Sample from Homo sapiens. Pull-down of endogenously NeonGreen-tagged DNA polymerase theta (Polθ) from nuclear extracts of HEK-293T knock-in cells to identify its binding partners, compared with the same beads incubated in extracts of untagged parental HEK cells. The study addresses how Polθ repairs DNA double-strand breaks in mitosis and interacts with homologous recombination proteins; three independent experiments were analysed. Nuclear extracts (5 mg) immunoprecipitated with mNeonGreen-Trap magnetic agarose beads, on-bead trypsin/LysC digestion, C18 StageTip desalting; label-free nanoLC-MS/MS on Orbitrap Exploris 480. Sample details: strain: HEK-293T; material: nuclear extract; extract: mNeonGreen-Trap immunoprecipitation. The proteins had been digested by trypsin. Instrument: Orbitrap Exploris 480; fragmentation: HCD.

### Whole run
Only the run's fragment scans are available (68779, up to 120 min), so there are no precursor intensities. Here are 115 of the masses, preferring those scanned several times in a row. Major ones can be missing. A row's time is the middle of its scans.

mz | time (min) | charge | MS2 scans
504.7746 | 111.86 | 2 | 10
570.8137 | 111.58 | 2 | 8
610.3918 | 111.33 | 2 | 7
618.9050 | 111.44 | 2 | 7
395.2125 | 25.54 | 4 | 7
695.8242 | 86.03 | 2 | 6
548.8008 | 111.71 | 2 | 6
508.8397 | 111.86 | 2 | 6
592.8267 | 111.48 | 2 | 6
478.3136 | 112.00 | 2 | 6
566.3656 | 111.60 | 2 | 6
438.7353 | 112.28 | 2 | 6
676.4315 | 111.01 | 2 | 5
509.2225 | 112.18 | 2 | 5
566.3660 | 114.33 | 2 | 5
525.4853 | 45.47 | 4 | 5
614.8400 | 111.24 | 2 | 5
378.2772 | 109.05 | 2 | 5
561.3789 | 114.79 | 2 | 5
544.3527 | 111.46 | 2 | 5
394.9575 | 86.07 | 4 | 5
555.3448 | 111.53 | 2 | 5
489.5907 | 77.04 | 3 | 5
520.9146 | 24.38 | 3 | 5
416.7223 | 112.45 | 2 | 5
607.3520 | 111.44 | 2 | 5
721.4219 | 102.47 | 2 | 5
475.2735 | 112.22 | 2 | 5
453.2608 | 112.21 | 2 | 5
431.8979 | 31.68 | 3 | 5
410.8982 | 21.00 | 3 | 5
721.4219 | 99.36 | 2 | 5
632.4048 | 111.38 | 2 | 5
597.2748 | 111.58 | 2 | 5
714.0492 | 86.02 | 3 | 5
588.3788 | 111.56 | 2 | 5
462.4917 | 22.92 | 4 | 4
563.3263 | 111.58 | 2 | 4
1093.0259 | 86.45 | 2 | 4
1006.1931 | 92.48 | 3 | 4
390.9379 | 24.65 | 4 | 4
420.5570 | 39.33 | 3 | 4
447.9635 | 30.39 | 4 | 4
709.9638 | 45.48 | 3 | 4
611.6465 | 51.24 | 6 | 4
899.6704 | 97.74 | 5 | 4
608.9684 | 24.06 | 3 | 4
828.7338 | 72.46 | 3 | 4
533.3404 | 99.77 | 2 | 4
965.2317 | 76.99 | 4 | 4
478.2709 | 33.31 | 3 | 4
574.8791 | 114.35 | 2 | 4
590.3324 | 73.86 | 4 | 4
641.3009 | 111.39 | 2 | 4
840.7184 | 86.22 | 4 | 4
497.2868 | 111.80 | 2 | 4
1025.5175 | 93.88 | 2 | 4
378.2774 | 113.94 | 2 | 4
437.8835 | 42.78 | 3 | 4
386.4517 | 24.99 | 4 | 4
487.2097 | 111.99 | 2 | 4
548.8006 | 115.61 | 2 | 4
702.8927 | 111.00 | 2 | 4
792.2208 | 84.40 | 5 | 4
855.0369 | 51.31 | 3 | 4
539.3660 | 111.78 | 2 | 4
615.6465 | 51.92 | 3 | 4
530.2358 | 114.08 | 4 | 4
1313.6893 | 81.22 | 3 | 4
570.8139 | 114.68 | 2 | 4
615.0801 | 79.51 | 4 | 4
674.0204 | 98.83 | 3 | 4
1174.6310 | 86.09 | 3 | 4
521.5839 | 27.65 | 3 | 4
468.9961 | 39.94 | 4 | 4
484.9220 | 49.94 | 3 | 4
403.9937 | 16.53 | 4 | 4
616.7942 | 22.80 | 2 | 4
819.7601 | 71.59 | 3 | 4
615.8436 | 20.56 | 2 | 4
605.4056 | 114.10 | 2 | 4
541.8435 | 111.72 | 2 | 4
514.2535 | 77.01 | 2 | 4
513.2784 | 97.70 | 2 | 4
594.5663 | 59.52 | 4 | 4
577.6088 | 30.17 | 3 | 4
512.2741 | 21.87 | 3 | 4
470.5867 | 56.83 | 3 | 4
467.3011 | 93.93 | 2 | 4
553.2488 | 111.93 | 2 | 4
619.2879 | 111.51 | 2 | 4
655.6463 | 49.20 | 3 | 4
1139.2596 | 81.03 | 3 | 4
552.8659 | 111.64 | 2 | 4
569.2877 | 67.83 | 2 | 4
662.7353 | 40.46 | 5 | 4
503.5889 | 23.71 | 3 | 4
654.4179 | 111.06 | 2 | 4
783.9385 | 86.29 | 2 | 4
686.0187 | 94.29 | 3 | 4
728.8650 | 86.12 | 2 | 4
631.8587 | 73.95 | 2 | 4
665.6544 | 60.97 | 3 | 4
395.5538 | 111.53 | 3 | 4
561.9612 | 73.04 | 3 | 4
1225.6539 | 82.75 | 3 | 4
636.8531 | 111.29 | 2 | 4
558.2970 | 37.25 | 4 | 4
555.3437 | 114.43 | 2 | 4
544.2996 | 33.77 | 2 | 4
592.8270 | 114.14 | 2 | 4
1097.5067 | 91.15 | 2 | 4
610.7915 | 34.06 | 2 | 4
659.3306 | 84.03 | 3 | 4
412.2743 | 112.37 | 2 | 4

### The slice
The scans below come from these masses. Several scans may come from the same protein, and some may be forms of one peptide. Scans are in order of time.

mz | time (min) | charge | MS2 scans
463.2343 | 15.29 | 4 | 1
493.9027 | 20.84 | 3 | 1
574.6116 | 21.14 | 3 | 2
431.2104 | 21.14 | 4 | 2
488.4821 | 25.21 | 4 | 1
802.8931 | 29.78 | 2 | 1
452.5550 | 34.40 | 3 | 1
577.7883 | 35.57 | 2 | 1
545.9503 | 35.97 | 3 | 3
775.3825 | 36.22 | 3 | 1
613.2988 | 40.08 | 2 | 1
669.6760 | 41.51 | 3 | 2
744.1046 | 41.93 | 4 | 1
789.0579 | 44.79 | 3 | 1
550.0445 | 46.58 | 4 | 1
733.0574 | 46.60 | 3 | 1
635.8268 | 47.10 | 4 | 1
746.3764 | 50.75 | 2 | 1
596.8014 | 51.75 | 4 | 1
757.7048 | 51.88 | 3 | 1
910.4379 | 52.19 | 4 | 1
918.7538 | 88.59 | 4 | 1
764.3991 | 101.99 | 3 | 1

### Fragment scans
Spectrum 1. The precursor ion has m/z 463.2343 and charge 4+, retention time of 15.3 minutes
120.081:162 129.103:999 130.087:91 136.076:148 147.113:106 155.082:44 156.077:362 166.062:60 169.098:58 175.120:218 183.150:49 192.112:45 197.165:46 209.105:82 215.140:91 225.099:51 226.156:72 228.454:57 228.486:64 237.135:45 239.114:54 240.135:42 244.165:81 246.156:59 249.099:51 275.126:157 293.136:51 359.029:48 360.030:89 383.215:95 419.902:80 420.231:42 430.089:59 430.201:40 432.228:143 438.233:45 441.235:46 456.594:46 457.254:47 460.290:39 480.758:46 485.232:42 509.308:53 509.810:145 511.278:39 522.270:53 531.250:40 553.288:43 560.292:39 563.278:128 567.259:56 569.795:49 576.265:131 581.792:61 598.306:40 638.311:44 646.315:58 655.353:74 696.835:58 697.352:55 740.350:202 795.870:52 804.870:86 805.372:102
Marked peaks: immonium F at 120.081; y1 at 175.120; y3++ at 192.112; y2 at 246.156; y3 at 383.215; b4-NH3 at 441.235; y4 at 511.278; b10++ at 553.288; y10++ at 581.792; y5 at 598.306; y11++ at 646.315; y12++ at 696.835; y13++ at 740.350; y14-H2O++ at 795.870; y14++ at 804.870; y14++ iso1 at 805.372
Peptide call: KLESTESRSSFSQHAR
Posterior probability: 99%
Source protein: Prelamin-A/C (LMNA, P02545)

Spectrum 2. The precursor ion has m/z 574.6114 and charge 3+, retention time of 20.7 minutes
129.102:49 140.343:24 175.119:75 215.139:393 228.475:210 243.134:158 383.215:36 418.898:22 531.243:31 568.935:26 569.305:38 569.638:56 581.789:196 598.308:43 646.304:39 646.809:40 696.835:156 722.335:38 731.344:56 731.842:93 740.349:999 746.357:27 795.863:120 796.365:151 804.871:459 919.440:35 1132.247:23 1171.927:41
Relative to scan 1, this peptide measures about 128.10 Da lighter. The peaks in common include scan 1's y1, y3, y5, y10++, y11++, y12++, y13++ and y14++.
Marked peaks: y1 at 175.119; a2 at 215.139; b2 at 243.134; y3 at 383.215; precursor-NH3+++ at 568.935; y10++ at 581.789; y5 at 598.308; y11++ at 646.304; y11++ iso1 at 646.809; y12++ at 696.835; y13-H2O++ at 731.344; y13-NH3++ at 731.842; y13++ at 740.349; y14-H2O++ at 795.863; y14-NH3++ at 796.365; y14++ at 804.871; y8 at 919.440
Peptide call: LESTESRSSFSQHAR
Posterior probability: 99%
Source protein: Prelamin-A/C (LMNA, P02545)

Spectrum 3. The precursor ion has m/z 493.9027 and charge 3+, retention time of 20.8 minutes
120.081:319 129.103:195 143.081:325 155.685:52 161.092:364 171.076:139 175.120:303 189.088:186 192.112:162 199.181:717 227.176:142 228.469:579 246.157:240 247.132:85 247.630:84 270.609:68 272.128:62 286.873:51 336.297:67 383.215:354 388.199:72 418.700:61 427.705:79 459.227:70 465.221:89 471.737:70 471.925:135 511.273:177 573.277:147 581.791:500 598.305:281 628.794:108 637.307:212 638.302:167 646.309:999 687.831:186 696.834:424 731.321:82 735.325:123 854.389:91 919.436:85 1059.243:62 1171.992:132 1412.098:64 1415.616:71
Compared with scan 2, the neutral mass is about 242.13 Da lighter. The peaks in common include that scan's y1, y3, y5, y8, y10++, y11++ and y12++.
Marked peaks: immonium F at 120.081; a2 at 161.092; b2-H2O at 171.076; y1 at 175.120; b2 at 189.088; y3++ at 192.112; y2 at 246.157; y4-NH3++ at 247.630; b5-H2O++ at 272.128; y3 at 383.215; y4 at 511.273; y10-NH3++ at 573.277; y10++ at 581.791; y5 at 598.305; y11-H2O++ at 637.307; y11++ at 646.309; y12-H2O++ at 687.831; y12++ at 696.834; b7 at 735.325; y8 at 919.436
Peptide call: STESRSSFSQHAR
Posterior probability: 99%
Source protein: Prelamin-A/C (LMNA, P02545)

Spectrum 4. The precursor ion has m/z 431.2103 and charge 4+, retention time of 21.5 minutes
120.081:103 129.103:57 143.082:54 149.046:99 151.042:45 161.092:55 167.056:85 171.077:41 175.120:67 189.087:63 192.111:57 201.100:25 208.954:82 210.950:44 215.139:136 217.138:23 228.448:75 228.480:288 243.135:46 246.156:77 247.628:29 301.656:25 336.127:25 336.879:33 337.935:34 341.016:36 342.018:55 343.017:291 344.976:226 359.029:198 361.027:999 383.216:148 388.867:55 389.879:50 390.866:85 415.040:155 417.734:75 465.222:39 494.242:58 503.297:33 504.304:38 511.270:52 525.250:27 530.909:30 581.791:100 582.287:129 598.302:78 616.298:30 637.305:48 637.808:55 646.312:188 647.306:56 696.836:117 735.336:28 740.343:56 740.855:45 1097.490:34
Same neutral mass as scan 2, at another charge. Recurring here: that scan's b2, y1, y3, y5, y10++, y11++, y12++ and y13++.
Marked peaks: immonium F at 120.081; y1 at 175.120; y3++ at 192.111; a2 at 215.139; b2 at 243.135; y2 at 246.156; y4-NH3++ at 247.628; y3 at 383.216; y4-NH3 at 494.242; y4 at 511.270; y10++ at 581.791; y10++ iso1 at 582.287; y5 at 598.302; y11-H2O++ at 637.305; y11-H2O++ iso1 at 637.808; y11++ at 646.312; y12++ at 696.836; y13++ at 740.343
Peptide call: LESTESRSSFSQHAR
Posterior probability: 99%
Source protein: Prelamin-A/C (LMNA, P02545)

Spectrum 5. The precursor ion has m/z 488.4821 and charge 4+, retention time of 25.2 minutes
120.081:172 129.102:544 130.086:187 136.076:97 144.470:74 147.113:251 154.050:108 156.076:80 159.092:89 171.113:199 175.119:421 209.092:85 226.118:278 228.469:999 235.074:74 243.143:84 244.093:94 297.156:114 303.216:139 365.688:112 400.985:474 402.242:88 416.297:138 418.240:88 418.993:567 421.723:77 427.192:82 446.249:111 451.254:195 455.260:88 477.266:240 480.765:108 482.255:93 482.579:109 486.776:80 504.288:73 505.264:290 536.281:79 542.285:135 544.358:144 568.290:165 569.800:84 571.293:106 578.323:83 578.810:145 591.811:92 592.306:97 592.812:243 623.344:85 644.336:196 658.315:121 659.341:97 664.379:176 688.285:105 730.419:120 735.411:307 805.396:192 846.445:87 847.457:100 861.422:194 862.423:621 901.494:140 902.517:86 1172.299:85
Marked peaks: immonium W at 159.092; y1 at 175.119; b2-NH3 at 226.118; b2 at 243.143; y2 at 303.216; y3 at 416.297; b4-NH3 at 427.192; y7++ at 451.254; y4 at 544.358; y9++ at 568.290; b6 at 688.285; y7 at 901.494
Peptide call: NKSNEDQSM[+15.9949]GNWQIKR
Posterior probability: 99%
Source protein: Prelamin-A/C (LMNA, P02545)

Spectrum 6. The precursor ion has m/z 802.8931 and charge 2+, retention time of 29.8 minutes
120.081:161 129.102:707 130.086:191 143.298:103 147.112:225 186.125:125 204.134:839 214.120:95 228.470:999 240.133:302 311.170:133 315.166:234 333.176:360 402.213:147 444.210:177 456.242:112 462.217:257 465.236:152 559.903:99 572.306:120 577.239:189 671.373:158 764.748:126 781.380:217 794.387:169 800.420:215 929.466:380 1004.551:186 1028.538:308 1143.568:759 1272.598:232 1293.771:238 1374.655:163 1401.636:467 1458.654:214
Marked peaks: y1-H2O at 129.102; y1-NH3 at 130.086; y1 at 147.112; y2 at 204.134; y3-H2O at 315.166; y3 at 333.176; b4 at 402.213; y4-H2O at 444.210; y4 at 462.217; b9++ at 465.236; b6 at 572.306; y5 at 577.239; b7 at 671.373; precursor-NH3++ at 794.387; b8 at 800.420; b9 at 929.466; b10 at 1028.538; b11 at 1143.568; b12 at 1272.598; b13 at 1401.636; b14 at 1458.654
Peptide call: TSGRVAVEEVDEEGK
Posterior probability: 99%
Source protein: Prelamin-A/C (LMNA, P02545)

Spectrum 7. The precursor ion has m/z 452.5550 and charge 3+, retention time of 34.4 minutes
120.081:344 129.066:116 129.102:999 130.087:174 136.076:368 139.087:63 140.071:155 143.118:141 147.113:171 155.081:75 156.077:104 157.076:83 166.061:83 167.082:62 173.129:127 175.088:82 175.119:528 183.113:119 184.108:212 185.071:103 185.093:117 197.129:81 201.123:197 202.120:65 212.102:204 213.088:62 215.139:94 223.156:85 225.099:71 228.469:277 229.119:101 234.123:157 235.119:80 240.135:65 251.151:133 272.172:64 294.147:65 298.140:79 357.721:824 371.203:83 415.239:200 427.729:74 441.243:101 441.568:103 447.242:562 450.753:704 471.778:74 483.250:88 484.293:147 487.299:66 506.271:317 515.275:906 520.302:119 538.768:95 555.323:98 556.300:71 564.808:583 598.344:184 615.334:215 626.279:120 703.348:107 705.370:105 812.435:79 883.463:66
Marked peaks: immonium F at 120.081; y1-H2O at 129.102; y1-NH3 at 130.087; y1 at 147.113; a2 at 234.123; y8++ at 483.250; y9-H2O++ at 538.768; y6 at 705.370
Peptide call: NFELM[+15.9949]EAEKTK
Posterior probability: 90%
Source protein: Erlin-1 (ERLIN1, O75477)

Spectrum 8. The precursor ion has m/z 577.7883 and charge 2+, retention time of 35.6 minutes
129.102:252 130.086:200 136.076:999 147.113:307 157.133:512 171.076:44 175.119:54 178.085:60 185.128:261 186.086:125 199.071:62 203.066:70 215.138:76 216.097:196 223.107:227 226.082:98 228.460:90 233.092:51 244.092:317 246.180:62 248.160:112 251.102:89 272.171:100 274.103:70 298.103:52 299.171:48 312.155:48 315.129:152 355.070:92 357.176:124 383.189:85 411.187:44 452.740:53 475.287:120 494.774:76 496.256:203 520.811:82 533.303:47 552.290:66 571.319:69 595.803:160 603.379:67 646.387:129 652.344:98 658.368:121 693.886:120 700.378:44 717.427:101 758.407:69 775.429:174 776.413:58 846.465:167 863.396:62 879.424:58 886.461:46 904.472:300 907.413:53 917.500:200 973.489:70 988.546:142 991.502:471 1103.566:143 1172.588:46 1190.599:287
Marked peaks: y1-H2O at 129.102; y1-NH3 at 130.086; immonium Y at 136.076; y1 at 147.113; a2 at 223.107; b2-H2O at 233.092; y2 at 248.160; b2 at 251.102; y7++ at 452.740; y8++ at 496.256; y4 at 533.303; y5 at 646.387; y6-NH3 at 758.407; y6 at 775.429; a7 at 879.424; y7-H2O at 886.461; y7 at 904.472; b7 at 907.413; y8-H2O at 973.489; y8 at 991.502
Peptide call: YSEELRETK
Posterior probability: 99%
Source protein: Prelamin-A/C (LMNA, P02545)

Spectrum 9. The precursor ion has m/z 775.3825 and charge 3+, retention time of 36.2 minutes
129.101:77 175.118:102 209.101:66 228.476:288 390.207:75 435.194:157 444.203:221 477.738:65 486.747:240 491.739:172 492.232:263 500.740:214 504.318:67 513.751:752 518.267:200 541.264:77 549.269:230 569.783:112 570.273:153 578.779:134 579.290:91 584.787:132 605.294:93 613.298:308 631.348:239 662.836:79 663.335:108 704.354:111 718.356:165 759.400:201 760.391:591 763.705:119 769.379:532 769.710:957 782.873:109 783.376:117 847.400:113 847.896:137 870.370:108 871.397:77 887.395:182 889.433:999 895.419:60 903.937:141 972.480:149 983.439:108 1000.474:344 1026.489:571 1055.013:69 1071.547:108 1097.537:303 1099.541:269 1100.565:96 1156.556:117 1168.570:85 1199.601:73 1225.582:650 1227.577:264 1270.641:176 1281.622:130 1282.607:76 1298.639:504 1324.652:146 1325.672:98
Marked peaks: y1 at 175.118; internal AH at 209.101; y3 at 390.207; b8-H2O++ at 435.194; b8++ at 444.203; b9-H2O++ at 491.739; b9-NH3++ at 492.232; b9++ at 500.740; y8++ at 513.751; y4 at 518.267; b10-H2O++ at 541.264; y9++ at 549.269; b11-H2O++ at 569.783; b11-NH3++ at 570.273; b11++ at 578.779; y10++ at 584.787; b12-H2O++ at 605.294; y11++ at 613.298; y5 at 631.348; y12++ at 662.836; y12++ iso1 at 663.335; b14++ at 718.356; y6 at 760.391; precursor-H2O+++ at 769.379; precursor-NH3+++ at 769.710; b15++ at 782.873; b15++ iso1 at 783.376; b16++ at 847.400; b16++ iso1 at 847.896; b8-NH3 at 870.370; b8 at 887.395; y7 at 889.433; b17-NH3++ at 895.419; b17++ at 903.937; a9 at 972.480; b9-NH3 at 983.439; b9 at 1000.474; y8 at 1026.489; y19++ at 1055.013; a10 at 1071.547; y9 at 1097.537; b10 at 1099.541; b11 at 1156.556; y10 at 1168.570; y11 at 1225.582; a13 at 1270.641; b13-NH3 at 1281.622; b13 at 1298.639; y12 at 1324.652
Peptide call: QSAERNSNLVGAAHEELQQSR
Posterior probability: 99%
Source protein: Prelamin-A/C (LMNA, P02545)

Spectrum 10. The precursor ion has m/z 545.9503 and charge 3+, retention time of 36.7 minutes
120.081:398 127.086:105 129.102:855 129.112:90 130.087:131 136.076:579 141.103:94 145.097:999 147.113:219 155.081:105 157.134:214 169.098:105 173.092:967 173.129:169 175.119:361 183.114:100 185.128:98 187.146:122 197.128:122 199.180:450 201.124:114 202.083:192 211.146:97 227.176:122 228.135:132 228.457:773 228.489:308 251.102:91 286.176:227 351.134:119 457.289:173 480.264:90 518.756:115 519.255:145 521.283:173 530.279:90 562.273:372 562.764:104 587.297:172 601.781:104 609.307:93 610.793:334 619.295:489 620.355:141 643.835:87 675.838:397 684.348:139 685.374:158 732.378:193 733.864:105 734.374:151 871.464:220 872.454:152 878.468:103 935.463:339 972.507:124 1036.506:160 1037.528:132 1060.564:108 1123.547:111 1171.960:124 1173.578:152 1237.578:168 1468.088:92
Marked peaks: y1-H2O at 129.102; immonium R at 129.112; y1-NH3 at 130.087; a2 at 145.097; y1 at 147.113; b2-H2O at 155.081; internal AL-CO at 157.134; b2 at 173.092; internal AL at 185.128; internal LI-CO at 199.180; internal NS at 202.083; internal LI at 227.176; internal IN at 228.135; b3 at 286.176; y4-CH4SO at 457.289; y9++ at 518.756; y9++ iso1 at 519.255; y4 at 521.283; y10++ at 562.273; y11-CH4SO++ at 587.297; y11++ at 619.295; y5 at 620.355; y12-CH4SO++ at 643.835; y12++ at 675.838; b7-NH3 at 684.348; y13++ at 732.378; y8-CH4SO at 871.464; y8 at 935.463; y9-CH4SO at 972.507; y9 at 1036.506; y10 at 1123.547; y11-CH4SO at 1173.578; y11 at 1237.578
Peptide call: TALINSTGEEVAM[+15.9949]RK
Posterior probability: 99%
Source protein: Prelamin-A/C (LMNA, P02545)

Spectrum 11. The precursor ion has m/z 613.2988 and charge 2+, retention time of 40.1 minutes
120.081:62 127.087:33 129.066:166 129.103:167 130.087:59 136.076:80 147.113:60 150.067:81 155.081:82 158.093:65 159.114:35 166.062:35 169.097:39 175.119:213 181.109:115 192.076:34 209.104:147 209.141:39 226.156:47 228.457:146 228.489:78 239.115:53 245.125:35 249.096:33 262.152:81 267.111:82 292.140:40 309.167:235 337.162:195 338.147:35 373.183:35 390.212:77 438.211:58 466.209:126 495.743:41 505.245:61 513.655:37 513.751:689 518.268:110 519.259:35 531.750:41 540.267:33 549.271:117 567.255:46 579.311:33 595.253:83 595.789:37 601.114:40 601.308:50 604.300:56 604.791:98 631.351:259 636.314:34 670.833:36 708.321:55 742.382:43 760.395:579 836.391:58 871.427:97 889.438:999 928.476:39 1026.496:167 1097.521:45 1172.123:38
Relative to scan 9, this peptide measures about 1098.54 Da lighter. Recurring here: that scan's y3, y4, y5, y6, y7, y8, y8++ and y9++.
Marked peaks: b2 at 129.066; y1-NH3 at 158.093; y1 at 175.119; internal AH-CO at 181.109; internal AH at 209.104; internal HE-CO at 239.115; y2-NH3 at 245.125; y2 at 262.152; internal HE at 267.111; a4 at 309.167; b4 at 337.162; internal AHE at 338.147; y3-NH3 at 373.183; y3 at 390.212; a5 at 438.211; b5 at 466.209; y8++ at 513.751; y4 at 518.268; y9-H2O++ at 540.267; y9++ at 549.271; a6 at 567.255; b6 at 595.253; precursor-H2O++ at 604.300; precursor-NH3++ at 604.791; y5 at 631.351; y6-H2O at 742.382; y6 at 760.395; b8 at 836.391; y7-H2O at 871.427; y7 at 889.438; y8 at 1026.496
Peptide call: GAAHEELQQSR
Posterior probability: 99%
Source protein: Prelamin-A/C (LMNA, P02545)

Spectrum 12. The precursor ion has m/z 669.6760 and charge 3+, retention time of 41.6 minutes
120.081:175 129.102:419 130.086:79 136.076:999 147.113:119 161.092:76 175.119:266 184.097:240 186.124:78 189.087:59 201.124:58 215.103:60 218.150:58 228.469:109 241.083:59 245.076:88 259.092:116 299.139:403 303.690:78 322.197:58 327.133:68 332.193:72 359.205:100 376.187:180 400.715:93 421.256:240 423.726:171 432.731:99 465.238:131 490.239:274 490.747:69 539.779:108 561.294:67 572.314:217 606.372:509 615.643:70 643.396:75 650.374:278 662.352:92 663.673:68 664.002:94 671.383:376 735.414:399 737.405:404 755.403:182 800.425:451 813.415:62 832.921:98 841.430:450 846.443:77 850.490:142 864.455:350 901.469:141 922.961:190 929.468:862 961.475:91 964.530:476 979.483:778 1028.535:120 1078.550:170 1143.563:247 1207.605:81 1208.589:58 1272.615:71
Against scan 6, this peptide measures about 402.23 Da heavier. Recurring here: that scan's b6, b7, b8, b9, b9++, b10, b11 and b12. Shifted by that mass: scan 6's y2 to 606.372 (y5 here), y3 to 735.414 (y6 here), y4 to 864.455 (y7 here), y5 to 979.483 (y8 here).
Marked peaks: immonium F at 120.081; a2 at 161.092; y1 at 175.119; internal GK at 186.124; b2 at 189.087; internal VD at 215.103; internal EE-H2O at 241.083; internal DE at 245.076; internal EE at 259.092; y5++ at 303.690; y6-H2O++ at 359.205; b8++ at 400.715; y3 at 421.256; y7-H2O++ at 423.726; y7++ at 432.731; b9++ at 465.238; y9++ at 539.779; b6 at 572.314; y5 at 606.372; precursor-H2O+++ at 663.673; precursor-NH3+++ at 664.002; b7 at 671.383; y6 at 735.414; b8 at 800.425; y7-H2O at 846.443; y7 at 864.455; a9 at 901.469; b9 at 929.468; y8-H2O at 961.475; y8 at 979.483; b10 at 1028.535; y9 at 1078.550; b11 at 1143.563; y10 at 1207.605; b12 at 1272.615
Peptide call: TSGRVAVEEVDEEGKFVR
Posterior probability: 99%
Source protein: Prelamin-A/C (LMNA, P02545)

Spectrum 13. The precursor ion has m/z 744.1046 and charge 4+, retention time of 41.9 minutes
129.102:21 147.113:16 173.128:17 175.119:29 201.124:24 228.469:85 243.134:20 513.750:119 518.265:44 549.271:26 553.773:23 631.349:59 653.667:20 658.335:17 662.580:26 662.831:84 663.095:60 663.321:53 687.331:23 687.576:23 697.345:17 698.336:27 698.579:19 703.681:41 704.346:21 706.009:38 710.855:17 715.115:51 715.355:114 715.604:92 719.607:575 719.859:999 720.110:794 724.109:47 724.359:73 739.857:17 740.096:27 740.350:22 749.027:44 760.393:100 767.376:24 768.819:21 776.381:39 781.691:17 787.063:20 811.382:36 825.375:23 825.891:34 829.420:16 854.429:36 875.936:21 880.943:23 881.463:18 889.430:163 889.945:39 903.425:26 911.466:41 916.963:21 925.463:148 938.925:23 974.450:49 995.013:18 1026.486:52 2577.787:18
Marked peaks: y1 at 175.119; a2 at 201.124; y8++ at 513.750; y4 at 518.265; y9++ at 549.271; y5 at 631.349; y12++ at 662.831; y19+++ at 703.681; y13-NH3++ at 710.855; precursor-H3PO4++++ at 719.607; precursor-H3PO4++++ iso1 at 719.859; precursor-H3PO4++++ iso2 at 720.110; precursor-NH3++++ at 739.857; y6 at 760.393; b7-H3PO4 at 767.376; b13++ at 768.819; b14-H3PO4++ at 776.381; b21+++ at 781.691; b14++ at 825.375; b16-H3PO4++ at 854.429; y7 at 889.430; b17-H3PO4++ at 889.945; b16++ at 903.425; b18-H3PO4++ at 925.463; b17++ at 938.925; b18++ at 974.450; y8 at 1026.486
Peptide call: LDNARQS[+79.9663]AERNSNLVGAAHEELQQSR
Posterior probability: 40%
Other possibilities: LDNARQSAERNS[+79.9663]NLVGAAHEELQQSR (confidence 35%); none of these (confidence 25%)
Too few site-determining ions to place the modification firmly.
Source protein: Prelamin-A/C (LMNA, P02545), if the peptide is right

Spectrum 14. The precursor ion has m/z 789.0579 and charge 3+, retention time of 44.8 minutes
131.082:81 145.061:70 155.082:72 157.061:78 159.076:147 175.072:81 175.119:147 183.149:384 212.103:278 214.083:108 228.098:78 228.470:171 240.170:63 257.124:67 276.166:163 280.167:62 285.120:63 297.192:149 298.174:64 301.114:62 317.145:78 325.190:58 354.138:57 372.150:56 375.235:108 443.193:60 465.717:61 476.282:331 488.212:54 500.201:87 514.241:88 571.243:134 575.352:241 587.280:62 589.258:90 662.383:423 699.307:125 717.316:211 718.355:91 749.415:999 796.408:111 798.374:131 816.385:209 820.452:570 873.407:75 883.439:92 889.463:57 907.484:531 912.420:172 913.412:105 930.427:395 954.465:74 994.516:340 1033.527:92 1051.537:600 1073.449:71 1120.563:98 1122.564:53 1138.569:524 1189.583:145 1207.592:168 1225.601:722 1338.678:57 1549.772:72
Marked peaks: a2 at 131.082; internal SG at 145.061; internal GP at 155.082; internal SS-H2O at 157.061; b2 at 159.076; internal SS at 175.072; y1 at 175.119; b3-H2O at 212.103; internal GAQ at 257.124; y2 at 276.166; internal PIS-H2O at 280.167; internal PIS at 298.174; b4 at 317.145; y3 at 375.235; y4 at 476.282; b8-H2O at 571.243; y5 at 575.352; b8 at 589.258; y6 at 662.383; b9-H2O at 699.307; b9 at 717.316; y7 at 749.415; b10-H2O at 798.374; b10 at 816.385; y8 at 820.452; b11 at 873.407; y9 at 907.484; b12-H2O at 912.420; b12 at 930.427; y10 at 994.516; y11-H2O at 1033.527; y11 at 1051.537; y12-H2O at 1120.563; y12 at 1138.569; y13-H2O at 1207.592; y13 at 1225.601; y14 at 1338.678; y17 at 1549.772
Peptide call: ASASGSGAQVGGPISSGSSASSVTVTR
Posterior probability: 99%
Source protein: Prelamin-A/C (LMNA, P02545)

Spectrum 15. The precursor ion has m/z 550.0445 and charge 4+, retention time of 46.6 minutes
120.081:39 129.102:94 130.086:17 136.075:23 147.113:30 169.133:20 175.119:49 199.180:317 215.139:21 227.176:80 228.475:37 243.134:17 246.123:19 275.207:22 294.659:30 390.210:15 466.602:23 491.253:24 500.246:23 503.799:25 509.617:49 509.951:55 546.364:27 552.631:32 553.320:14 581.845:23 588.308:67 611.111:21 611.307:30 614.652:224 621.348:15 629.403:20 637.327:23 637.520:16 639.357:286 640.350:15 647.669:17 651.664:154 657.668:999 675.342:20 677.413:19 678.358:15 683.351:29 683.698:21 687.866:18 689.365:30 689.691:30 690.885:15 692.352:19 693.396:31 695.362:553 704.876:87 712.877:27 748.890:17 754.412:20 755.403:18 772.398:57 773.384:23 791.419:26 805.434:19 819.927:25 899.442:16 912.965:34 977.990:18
Marked peaks: y1 at 175.119; a2 at 199.180; internal LE-CO at 215.139; b2 at 227.176; internal LE at 243.134; y5++ at 294.659; y3 at 390.210; y12+++ at 466.602; y4 at 491.253; y13+++ at 509.617; y13+++ iso1 at 509.951; y14+++ at 552.631; y5 at 588.308; y16+++ at 614.652; y11++ at 621.348; y17+++ at 657.668; y6 at 675.342; y12-NH3++ at 690.885; y18+++ at 695.362; b12-NH3++ at 704.876; y13-NH3++ at 755.403; y7 at 772.398; b14++ at 805.434; y14-NH3++ at 819.927; y16-NH3++ at 912.965
Peptide call: LLEGEEERLRLSPSPTSQR
Posterior probability: 99%
Source protein: Prelamin-A/C (LMNA, P02545)

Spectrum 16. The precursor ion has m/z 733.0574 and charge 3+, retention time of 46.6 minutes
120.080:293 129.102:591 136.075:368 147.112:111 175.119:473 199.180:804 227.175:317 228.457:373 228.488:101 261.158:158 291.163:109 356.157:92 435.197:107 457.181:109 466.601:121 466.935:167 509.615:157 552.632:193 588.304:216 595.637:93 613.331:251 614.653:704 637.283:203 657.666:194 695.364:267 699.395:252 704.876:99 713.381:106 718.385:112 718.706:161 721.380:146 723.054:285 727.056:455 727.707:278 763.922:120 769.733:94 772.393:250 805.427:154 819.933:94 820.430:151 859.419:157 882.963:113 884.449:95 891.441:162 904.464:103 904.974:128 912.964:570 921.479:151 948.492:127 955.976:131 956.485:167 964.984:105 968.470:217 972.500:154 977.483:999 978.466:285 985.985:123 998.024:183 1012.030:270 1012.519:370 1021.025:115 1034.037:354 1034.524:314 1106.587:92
The same neutral mass as scan 15, in a different charge state and at about the same time. The peaks in common include scan 15's b2, b14++, y1, y5, y7, y16+++, y17+++ and y18+++.
Marked peaks: y1 at 175.119; a2 at 199.180; b2 at 227.175; y5 at 588.304; b10++ at 613.331; y16+++ at 614.653; y17+++ at 657.666; y18+++ at 695.364; y12++ at 699.395; b12-NH3++ at 704.876; b12++ at 713.381; precursor-H2O+++ at 727.056; y13++ at 763.922; y7 at 772.393; b14++ at 805.427; y14-NH3++ at 819.933; y14-NH3++ iso1 at 820.430; y8 at 859.419; y15-NH3++ at 884.449; b16++ at 904.464; y16-NH3++ at 912.964; y16++ at 921.479; b8 at 956.485; y9 at 972.500; y17-NH3++ at 977.483; y17++ at 985.985; b18++ at 1012.030; y18-NH3++ at 1034.037
Peptide call: LLEGEEERLRLSPSPTSQR
Posterior probability: 99%
Source protein: Prelamin-A/C (LMNA, P02545)

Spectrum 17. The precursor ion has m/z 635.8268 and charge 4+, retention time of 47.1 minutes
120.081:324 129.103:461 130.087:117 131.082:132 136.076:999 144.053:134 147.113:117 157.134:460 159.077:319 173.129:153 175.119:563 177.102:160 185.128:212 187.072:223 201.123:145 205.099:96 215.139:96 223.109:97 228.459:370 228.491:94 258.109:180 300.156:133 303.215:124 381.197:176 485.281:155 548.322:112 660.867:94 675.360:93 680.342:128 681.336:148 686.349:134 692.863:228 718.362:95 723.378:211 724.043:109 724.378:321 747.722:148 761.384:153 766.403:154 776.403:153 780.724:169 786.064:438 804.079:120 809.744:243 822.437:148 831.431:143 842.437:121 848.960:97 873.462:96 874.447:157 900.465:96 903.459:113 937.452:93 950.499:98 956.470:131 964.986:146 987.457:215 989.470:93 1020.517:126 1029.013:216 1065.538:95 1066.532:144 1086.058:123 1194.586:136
Marked peaks: y1-H2O at 129.103; y1-NH3 at 130.087; immonium Y at 136.076; y1 at 147.113; a2 at 157.134; b2 at 185.128; internal ADA at 258.109; b3 at 300.156; y16+++ at 686.349; y5 at 723.378; y17+++ at 724.043; y18+++ at 747.722; y19+++ at 786.064; y20+++ at 809.744; y6 at 822.437; y14++ at 900.465; y7 at 950.499; y15-NH3++ at 956.470; y15++ at 964.986; y16-NH3++ at 1020.517; y16++ at 1029.013; y8 at 1065.538; y9 at 1194.586
Peptide call: LADALQELRAQHEDQVEQYK[+27.9949]K
Posterior probability: 70%
Other possibilities: none of these (confidence 30%)
Source protein: Prelamin-A/C (LMNA, P02545), if the peptide is right

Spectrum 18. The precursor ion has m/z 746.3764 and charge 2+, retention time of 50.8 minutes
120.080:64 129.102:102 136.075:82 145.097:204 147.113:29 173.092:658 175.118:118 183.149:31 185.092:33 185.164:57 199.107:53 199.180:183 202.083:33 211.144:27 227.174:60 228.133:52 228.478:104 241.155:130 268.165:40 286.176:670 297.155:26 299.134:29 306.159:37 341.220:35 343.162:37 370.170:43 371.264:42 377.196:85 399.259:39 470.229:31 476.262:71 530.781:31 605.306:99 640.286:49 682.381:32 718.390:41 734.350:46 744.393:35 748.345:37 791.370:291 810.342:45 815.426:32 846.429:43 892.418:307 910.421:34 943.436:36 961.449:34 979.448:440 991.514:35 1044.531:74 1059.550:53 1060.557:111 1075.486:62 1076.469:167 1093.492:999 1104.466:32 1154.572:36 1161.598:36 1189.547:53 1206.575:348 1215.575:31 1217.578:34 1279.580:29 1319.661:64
Compared with scan 10, this peptide measures about 144.09 Da lighter. Shared peaks include scan 10's b2 and b3. Shifted by that mass: scan 10's y4 to 377.196 (y3 here), y5 to 476.262 (y4 here), y8 to 791.370 (y7 here), y9 to 892.418 (y8 here), y10 to 979.448 (y9 here).
Marked peaks: a2 at 145.097; b2 at 173.092; y1 at 175.118; internal LI-CO at 199.180; internal NS at 202.083; internal LI at 227.174; internal IN at 228.133; b3-H2O at 268.165; b3 at 286.176; y2 at 306.159; internal LIN at 341.220; a4 at 371.264; y3 at 377.196; b4 at 399.259; y4 at 476.262; y5 at 605.306; y6 at 734.350; y7 at 791.370; y8 at 892.418; y9 at 979.448; y10-H2O at 1075.486; y10-NH3 at 1076.469; y10 at 1093.492; y11-NH3 at 1189.547; y11 at 1206.575; y12 at 1319.661
Peptide call: TALINSTGEEVAMR
Posterior probability: 99%
Source protein: Prelamin-A/C (LMNA, P02545)

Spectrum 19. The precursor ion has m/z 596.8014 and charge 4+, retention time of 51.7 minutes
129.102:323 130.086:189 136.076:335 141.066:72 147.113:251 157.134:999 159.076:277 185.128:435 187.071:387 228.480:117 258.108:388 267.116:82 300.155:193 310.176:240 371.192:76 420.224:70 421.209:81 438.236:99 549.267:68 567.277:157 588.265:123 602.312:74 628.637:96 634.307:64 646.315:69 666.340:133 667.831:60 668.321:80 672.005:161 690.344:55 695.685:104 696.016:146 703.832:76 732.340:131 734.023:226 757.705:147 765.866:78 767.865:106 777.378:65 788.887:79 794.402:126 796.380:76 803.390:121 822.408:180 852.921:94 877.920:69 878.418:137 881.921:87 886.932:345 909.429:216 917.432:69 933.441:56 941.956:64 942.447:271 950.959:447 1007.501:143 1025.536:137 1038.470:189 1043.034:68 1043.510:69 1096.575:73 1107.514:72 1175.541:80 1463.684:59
Marked peaks: y1-H2O at 129.102; y1-NH3 at 130.086; immonium Y at 136.076; y1 at 147.113; a2 at 157.134; internal AD-CO at 159.076; b2 at 185.128; internal AD at 187.071; internal QE at 258.108; b3 at 300.155; y2 at 310.176; b4 at 371.192; y3-H2O at 420.224; y3-NH3 at 421.209; y3 at 438.236; y4-H2O at 549.267; y4 at 567.277; y9++ at 588.265; y15+++ at 634.307; y5 at 666.340; y16+++ at 672.005; y17+++ at 695.685; y17+++ iso1 at 696.016; y18+++ at 734.023; y19+++ at 757.705; y12++ at 765.866; y6-NH3 at 777.378; y6 at 794.402; y13++ at 822.408; y14-H2O++ at 877.920; y14-NH3++ at 878.418; y14++ at 886.932; y7 at 909.429; y15-H2O++ at 941.956; y15-NH3++ at 942.447; y15++ at 950.959; y16++ at 1007.501; y8 at 1038.470; y9 at 1175.541
Peptide call: LADALQELRAQHEDQVEQYK
Posterior probability: 99%
Source protein: Prelamin-A/C (LMNA, P02545)

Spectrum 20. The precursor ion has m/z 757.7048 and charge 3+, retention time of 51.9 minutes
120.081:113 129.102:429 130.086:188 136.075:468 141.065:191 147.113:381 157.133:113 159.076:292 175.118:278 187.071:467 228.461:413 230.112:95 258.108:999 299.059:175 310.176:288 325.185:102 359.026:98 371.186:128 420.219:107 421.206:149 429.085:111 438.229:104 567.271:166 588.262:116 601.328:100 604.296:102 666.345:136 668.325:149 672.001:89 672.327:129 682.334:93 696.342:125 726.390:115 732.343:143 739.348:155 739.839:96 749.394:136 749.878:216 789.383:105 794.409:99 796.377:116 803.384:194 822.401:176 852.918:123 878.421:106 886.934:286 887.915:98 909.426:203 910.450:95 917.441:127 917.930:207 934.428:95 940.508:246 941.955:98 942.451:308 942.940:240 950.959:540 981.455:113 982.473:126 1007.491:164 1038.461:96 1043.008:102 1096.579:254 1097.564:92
Compared with scan 19, the neutral mass is about 113.08 Da lighter. Shared peaks include scan 19's y7, y8, y9++, y13++, y14++, y15++, y16++ and y16+++. Moved by the same mass: that scan's b3 to 187.071 (b2 here), b4 to 258.108 (b3 here).
Marked peaks: y1-H2O at 129.102; y1-NH3 at 130.086; immonium Y at 136.075; y1 at 147.113; a2 at 159.076; b2 at 187.071; a3 at 230.112; b3 at 258.108; y2 at 310.176; b4 at 371.186; y3-NH3 at 421.206; y3 at 438.229; y4 at 567.271; y9++ at 588.262; y5 at 666.345; y16+++ at 672.001; b13++ at 739.348; y6 at 794.409; b14++ at 803.384; y13++ at 822.401; b15++ at 852.918; y14-NH3++ at 878.421; y14++ at 886.934; y7 at 909.426; b16++ at 917.441; y15-H2O++ at 941.955; y15-NH3++ at 942.451; y15++ at 950.959; b17++ at 981.455; y16++ at 1007.491; y8 at 1038.461; y17++ at 1043.008; b10 at 1096.579
Peptide call: ADALQELRAQHEDQVEQYK
Posterior probability: 99%
Source protein: Prelamin-A/C (LMNA, P02545)

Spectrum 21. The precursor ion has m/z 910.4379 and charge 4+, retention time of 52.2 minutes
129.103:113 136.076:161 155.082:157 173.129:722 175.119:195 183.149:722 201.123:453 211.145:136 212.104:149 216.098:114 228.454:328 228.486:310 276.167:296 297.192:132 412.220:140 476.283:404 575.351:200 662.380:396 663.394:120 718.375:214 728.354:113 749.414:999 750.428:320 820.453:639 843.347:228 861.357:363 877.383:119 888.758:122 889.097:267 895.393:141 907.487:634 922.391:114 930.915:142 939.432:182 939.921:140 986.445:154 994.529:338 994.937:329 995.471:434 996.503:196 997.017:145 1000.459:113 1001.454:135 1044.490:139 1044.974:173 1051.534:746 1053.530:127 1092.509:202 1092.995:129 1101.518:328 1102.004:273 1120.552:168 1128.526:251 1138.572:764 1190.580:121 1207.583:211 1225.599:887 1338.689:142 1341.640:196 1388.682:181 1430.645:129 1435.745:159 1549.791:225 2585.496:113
Compared with scan 14, the neutral mass is about 1273.57 Da heavier. The peaks in common include that scan's y8, y9, y10, y11, y12, y13, y14 and y17.
Marked peaks: internal GP at 155.082; a2 at 173.129; y1 at 175.119; internal PI-CO at 183.149; b2 at 201.123; internal PI at 211.145; internal GGP at 212.104; internal ASG at 216.098; y2 at 276.167; internal PADK at 412.220; y4 at 476.283; y5 at 575.351; y6 at 662.380; y15++ at 718.375; y7 at 749.414; y8 at 820.453; y9 at 907.487; y10 at 994.529; y22++ at 996.503; y11 at 1051.534; y12-H2O at 1120.552; y12 at 1138.572; b27++ at 1207.583; y13 at 1225.599; y14 at 1338.689; y31++ at 1388.682; y15 at 1435.745; y17 at 1549.791
Peptide call: TVLCGTCGQPADKASASGSGAQVGGPISSGSSASSVTVTR
Posterior probability: 90%
Source protein: Prelamin-A/C (LMNA, P02545)

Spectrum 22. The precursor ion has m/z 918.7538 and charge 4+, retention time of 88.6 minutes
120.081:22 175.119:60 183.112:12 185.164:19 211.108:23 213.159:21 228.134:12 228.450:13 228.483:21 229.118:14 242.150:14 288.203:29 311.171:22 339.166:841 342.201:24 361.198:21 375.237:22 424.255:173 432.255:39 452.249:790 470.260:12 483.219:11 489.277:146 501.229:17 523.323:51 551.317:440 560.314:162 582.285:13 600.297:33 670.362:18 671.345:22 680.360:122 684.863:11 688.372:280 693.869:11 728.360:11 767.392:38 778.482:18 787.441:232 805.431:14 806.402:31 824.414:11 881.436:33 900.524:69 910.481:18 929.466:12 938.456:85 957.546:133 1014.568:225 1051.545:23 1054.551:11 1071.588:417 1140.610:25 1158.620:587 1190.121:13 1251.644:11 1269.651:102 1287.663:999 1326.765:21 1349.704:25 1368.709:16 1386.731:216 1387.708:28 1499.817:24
Marked peaks: immonium F at 120.081; y1 at 175.119; y2 at 361.198; b9 at 778.482; y21++ at 1190.121
Peptide call: LPAGAVVGIPASFLGDLVINTNHPVVIHGHTVDWR
Posterior probability: 60%
Other possibilities: QVELLLVADASM[+15.9949]ARLYGRGLQHYLLTLASIANR (confidence 10%); none of these (confidence 30%)
Another sequence also explains some of the peaks.
Source protein: Transmembrane protein 177 (TMEM177, Q53S58), if the peptide is right

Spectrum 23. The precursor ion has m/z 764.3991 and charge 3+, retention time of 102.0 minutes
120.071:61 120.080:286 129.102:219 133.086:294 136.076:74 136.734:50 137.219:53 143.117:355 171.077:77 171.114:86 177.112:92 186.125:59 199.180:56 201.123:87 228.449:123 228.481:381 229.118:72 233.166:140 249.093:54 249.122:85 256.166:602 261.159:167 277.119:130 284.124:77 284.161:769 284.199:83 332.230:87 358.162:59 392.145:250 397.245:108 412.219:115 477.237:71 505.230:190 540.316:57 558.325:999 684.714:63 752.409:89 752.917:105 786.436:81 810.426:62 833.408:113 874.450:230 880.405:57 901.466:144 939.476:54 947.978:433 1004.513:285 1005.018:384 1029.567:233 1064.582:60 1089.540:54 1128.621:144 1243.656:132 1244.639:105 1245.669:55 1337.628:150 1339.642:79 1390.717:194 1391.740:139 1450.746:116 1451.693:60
Marked peaks: immonium F at 120.080; y1-H2O at 129.102; internal GI-CO at 143.117; b2 at 171.077; internal GI at 171.114; internal GK at 186.125; internal DI-CO at 201.123; internal DI at 229.118; internal LF-CO at 233.166; internal FE-CO at 249.122; a3 at 256.166; internal LF at 261.159; internal FE at 277.119; internal PEG at 284.124; b3 at 284.161; internal GIL at 284.199; y3 at 332.230; internal EDI at 358.162; internal FED at 392.145; b4 at 397.245; internal PEGK at 412.219; internal LFED at 505.230; y5-H2O at 540.316; y5 at 558.325; y13++ at 752.409; y13++ iso1 at 752.917; y7 at 786.436; y15++ at 874.450; b8 at 901.466; y16++ at 947.978; y17++ at 1004.513; y17++ iso1 at 1005.018; y9 at 1029.567; y10 at 1128.621; y11 at 1243.656; b12 at 1390.717
Peptide call: [+42.0106]-AGILFEDIFDVKDIDPEGKK
Posterior probability: 99%
Source protein: DNA-directed RNA polymerases I, II, and III subunit RPABC3 (POLR2H, P52434)

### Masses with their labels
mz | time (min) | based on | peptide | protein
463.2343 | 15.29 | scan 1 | KLESTESRSSFSQHAR | LMNA
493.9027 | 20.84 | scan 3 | STESRSSFSQHAR | LMNA
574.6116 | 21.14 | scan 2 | LESTESRSSFSQHAR | LMNA
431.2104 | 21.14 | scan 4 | LESTESRSSFSQHAR | LMNA
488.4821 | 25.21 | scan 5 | NKSNEDQSM[+15.9949]GNWQIKR | LMNA
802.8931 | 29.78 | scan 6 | TSGRVAVEEVDEEGK | LMNA
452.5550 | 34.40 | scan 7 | NFELM[+15.9949]EAEKTK | ERLIN1
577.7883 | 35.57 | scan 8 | YSEELRETK | LMNA
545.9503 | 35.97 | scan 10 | TALINSTGEEVAM[+15.9949]RK | LMNA
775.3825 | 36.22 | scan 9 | QSAERNSNLVGAAHEELQQSR | LMNA
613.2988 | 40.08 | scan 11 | GAAHEELQQSR | LMNA
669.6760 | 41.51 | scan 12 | TSGRVAVEEVDEEGKFVR | LMNA
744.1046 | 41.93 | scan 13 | LDNARQS[+79.9663]AERNSNLVGAAHEELQQSR (only a guess) | LMNA, if the peptide is right
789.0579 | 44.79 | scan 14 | ASASGSGAQVGGPISSGSSASSVTVTR | LMNA
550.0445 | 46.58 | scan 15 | LLEGEEERLRLSPSPTSQR | LMNA
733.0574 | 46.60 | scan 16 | LLEGEEERLRLSPSPTSQR | LMNA
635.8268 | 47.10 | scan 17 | LADALQELRAQHEDQVEQYK[+27.9949]K (uncertain) | LMNA, if the peptide is right
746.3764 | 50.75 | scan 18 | TALINSTGEEVAMR | LMNA
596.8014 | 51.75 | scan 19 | LADALQELRAQHEDQVEQYK | LMNA
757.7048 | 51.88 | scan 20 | ADALQELRAQHEDQVEQYK | LMNA
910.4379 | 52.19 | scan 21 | TVLCGTCGQPADKASASGSGAQVGGPISSGSSASSVTVTR | LMNA
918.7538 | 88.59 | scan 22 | LPAGAVVGIPASFLGDLVINTNHPVVIHGHTVDWR (uncertain) | TMEM177, if the peptide is right
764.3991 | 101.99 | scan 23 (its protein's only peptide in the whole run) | [+42.0106]-AGILFEDIFDVKDIDPEGKK | POLR2H (rests on one peptide)

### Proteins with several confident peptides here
- Scans 1, 2, 3, 4, 5, 6, 8, 9, 10, 11, 12, 14, 15, 16, 18, 19, 20 and 21: 16 peptides of Prelamin-A/C (LMNA, P02545). These scans cover residues 211-219, 241-260, 276-296, 379-397, 420-453, 456-471, 528-542 and 585-624 of its 664 residues. Scans 13 and 17 may belong here too.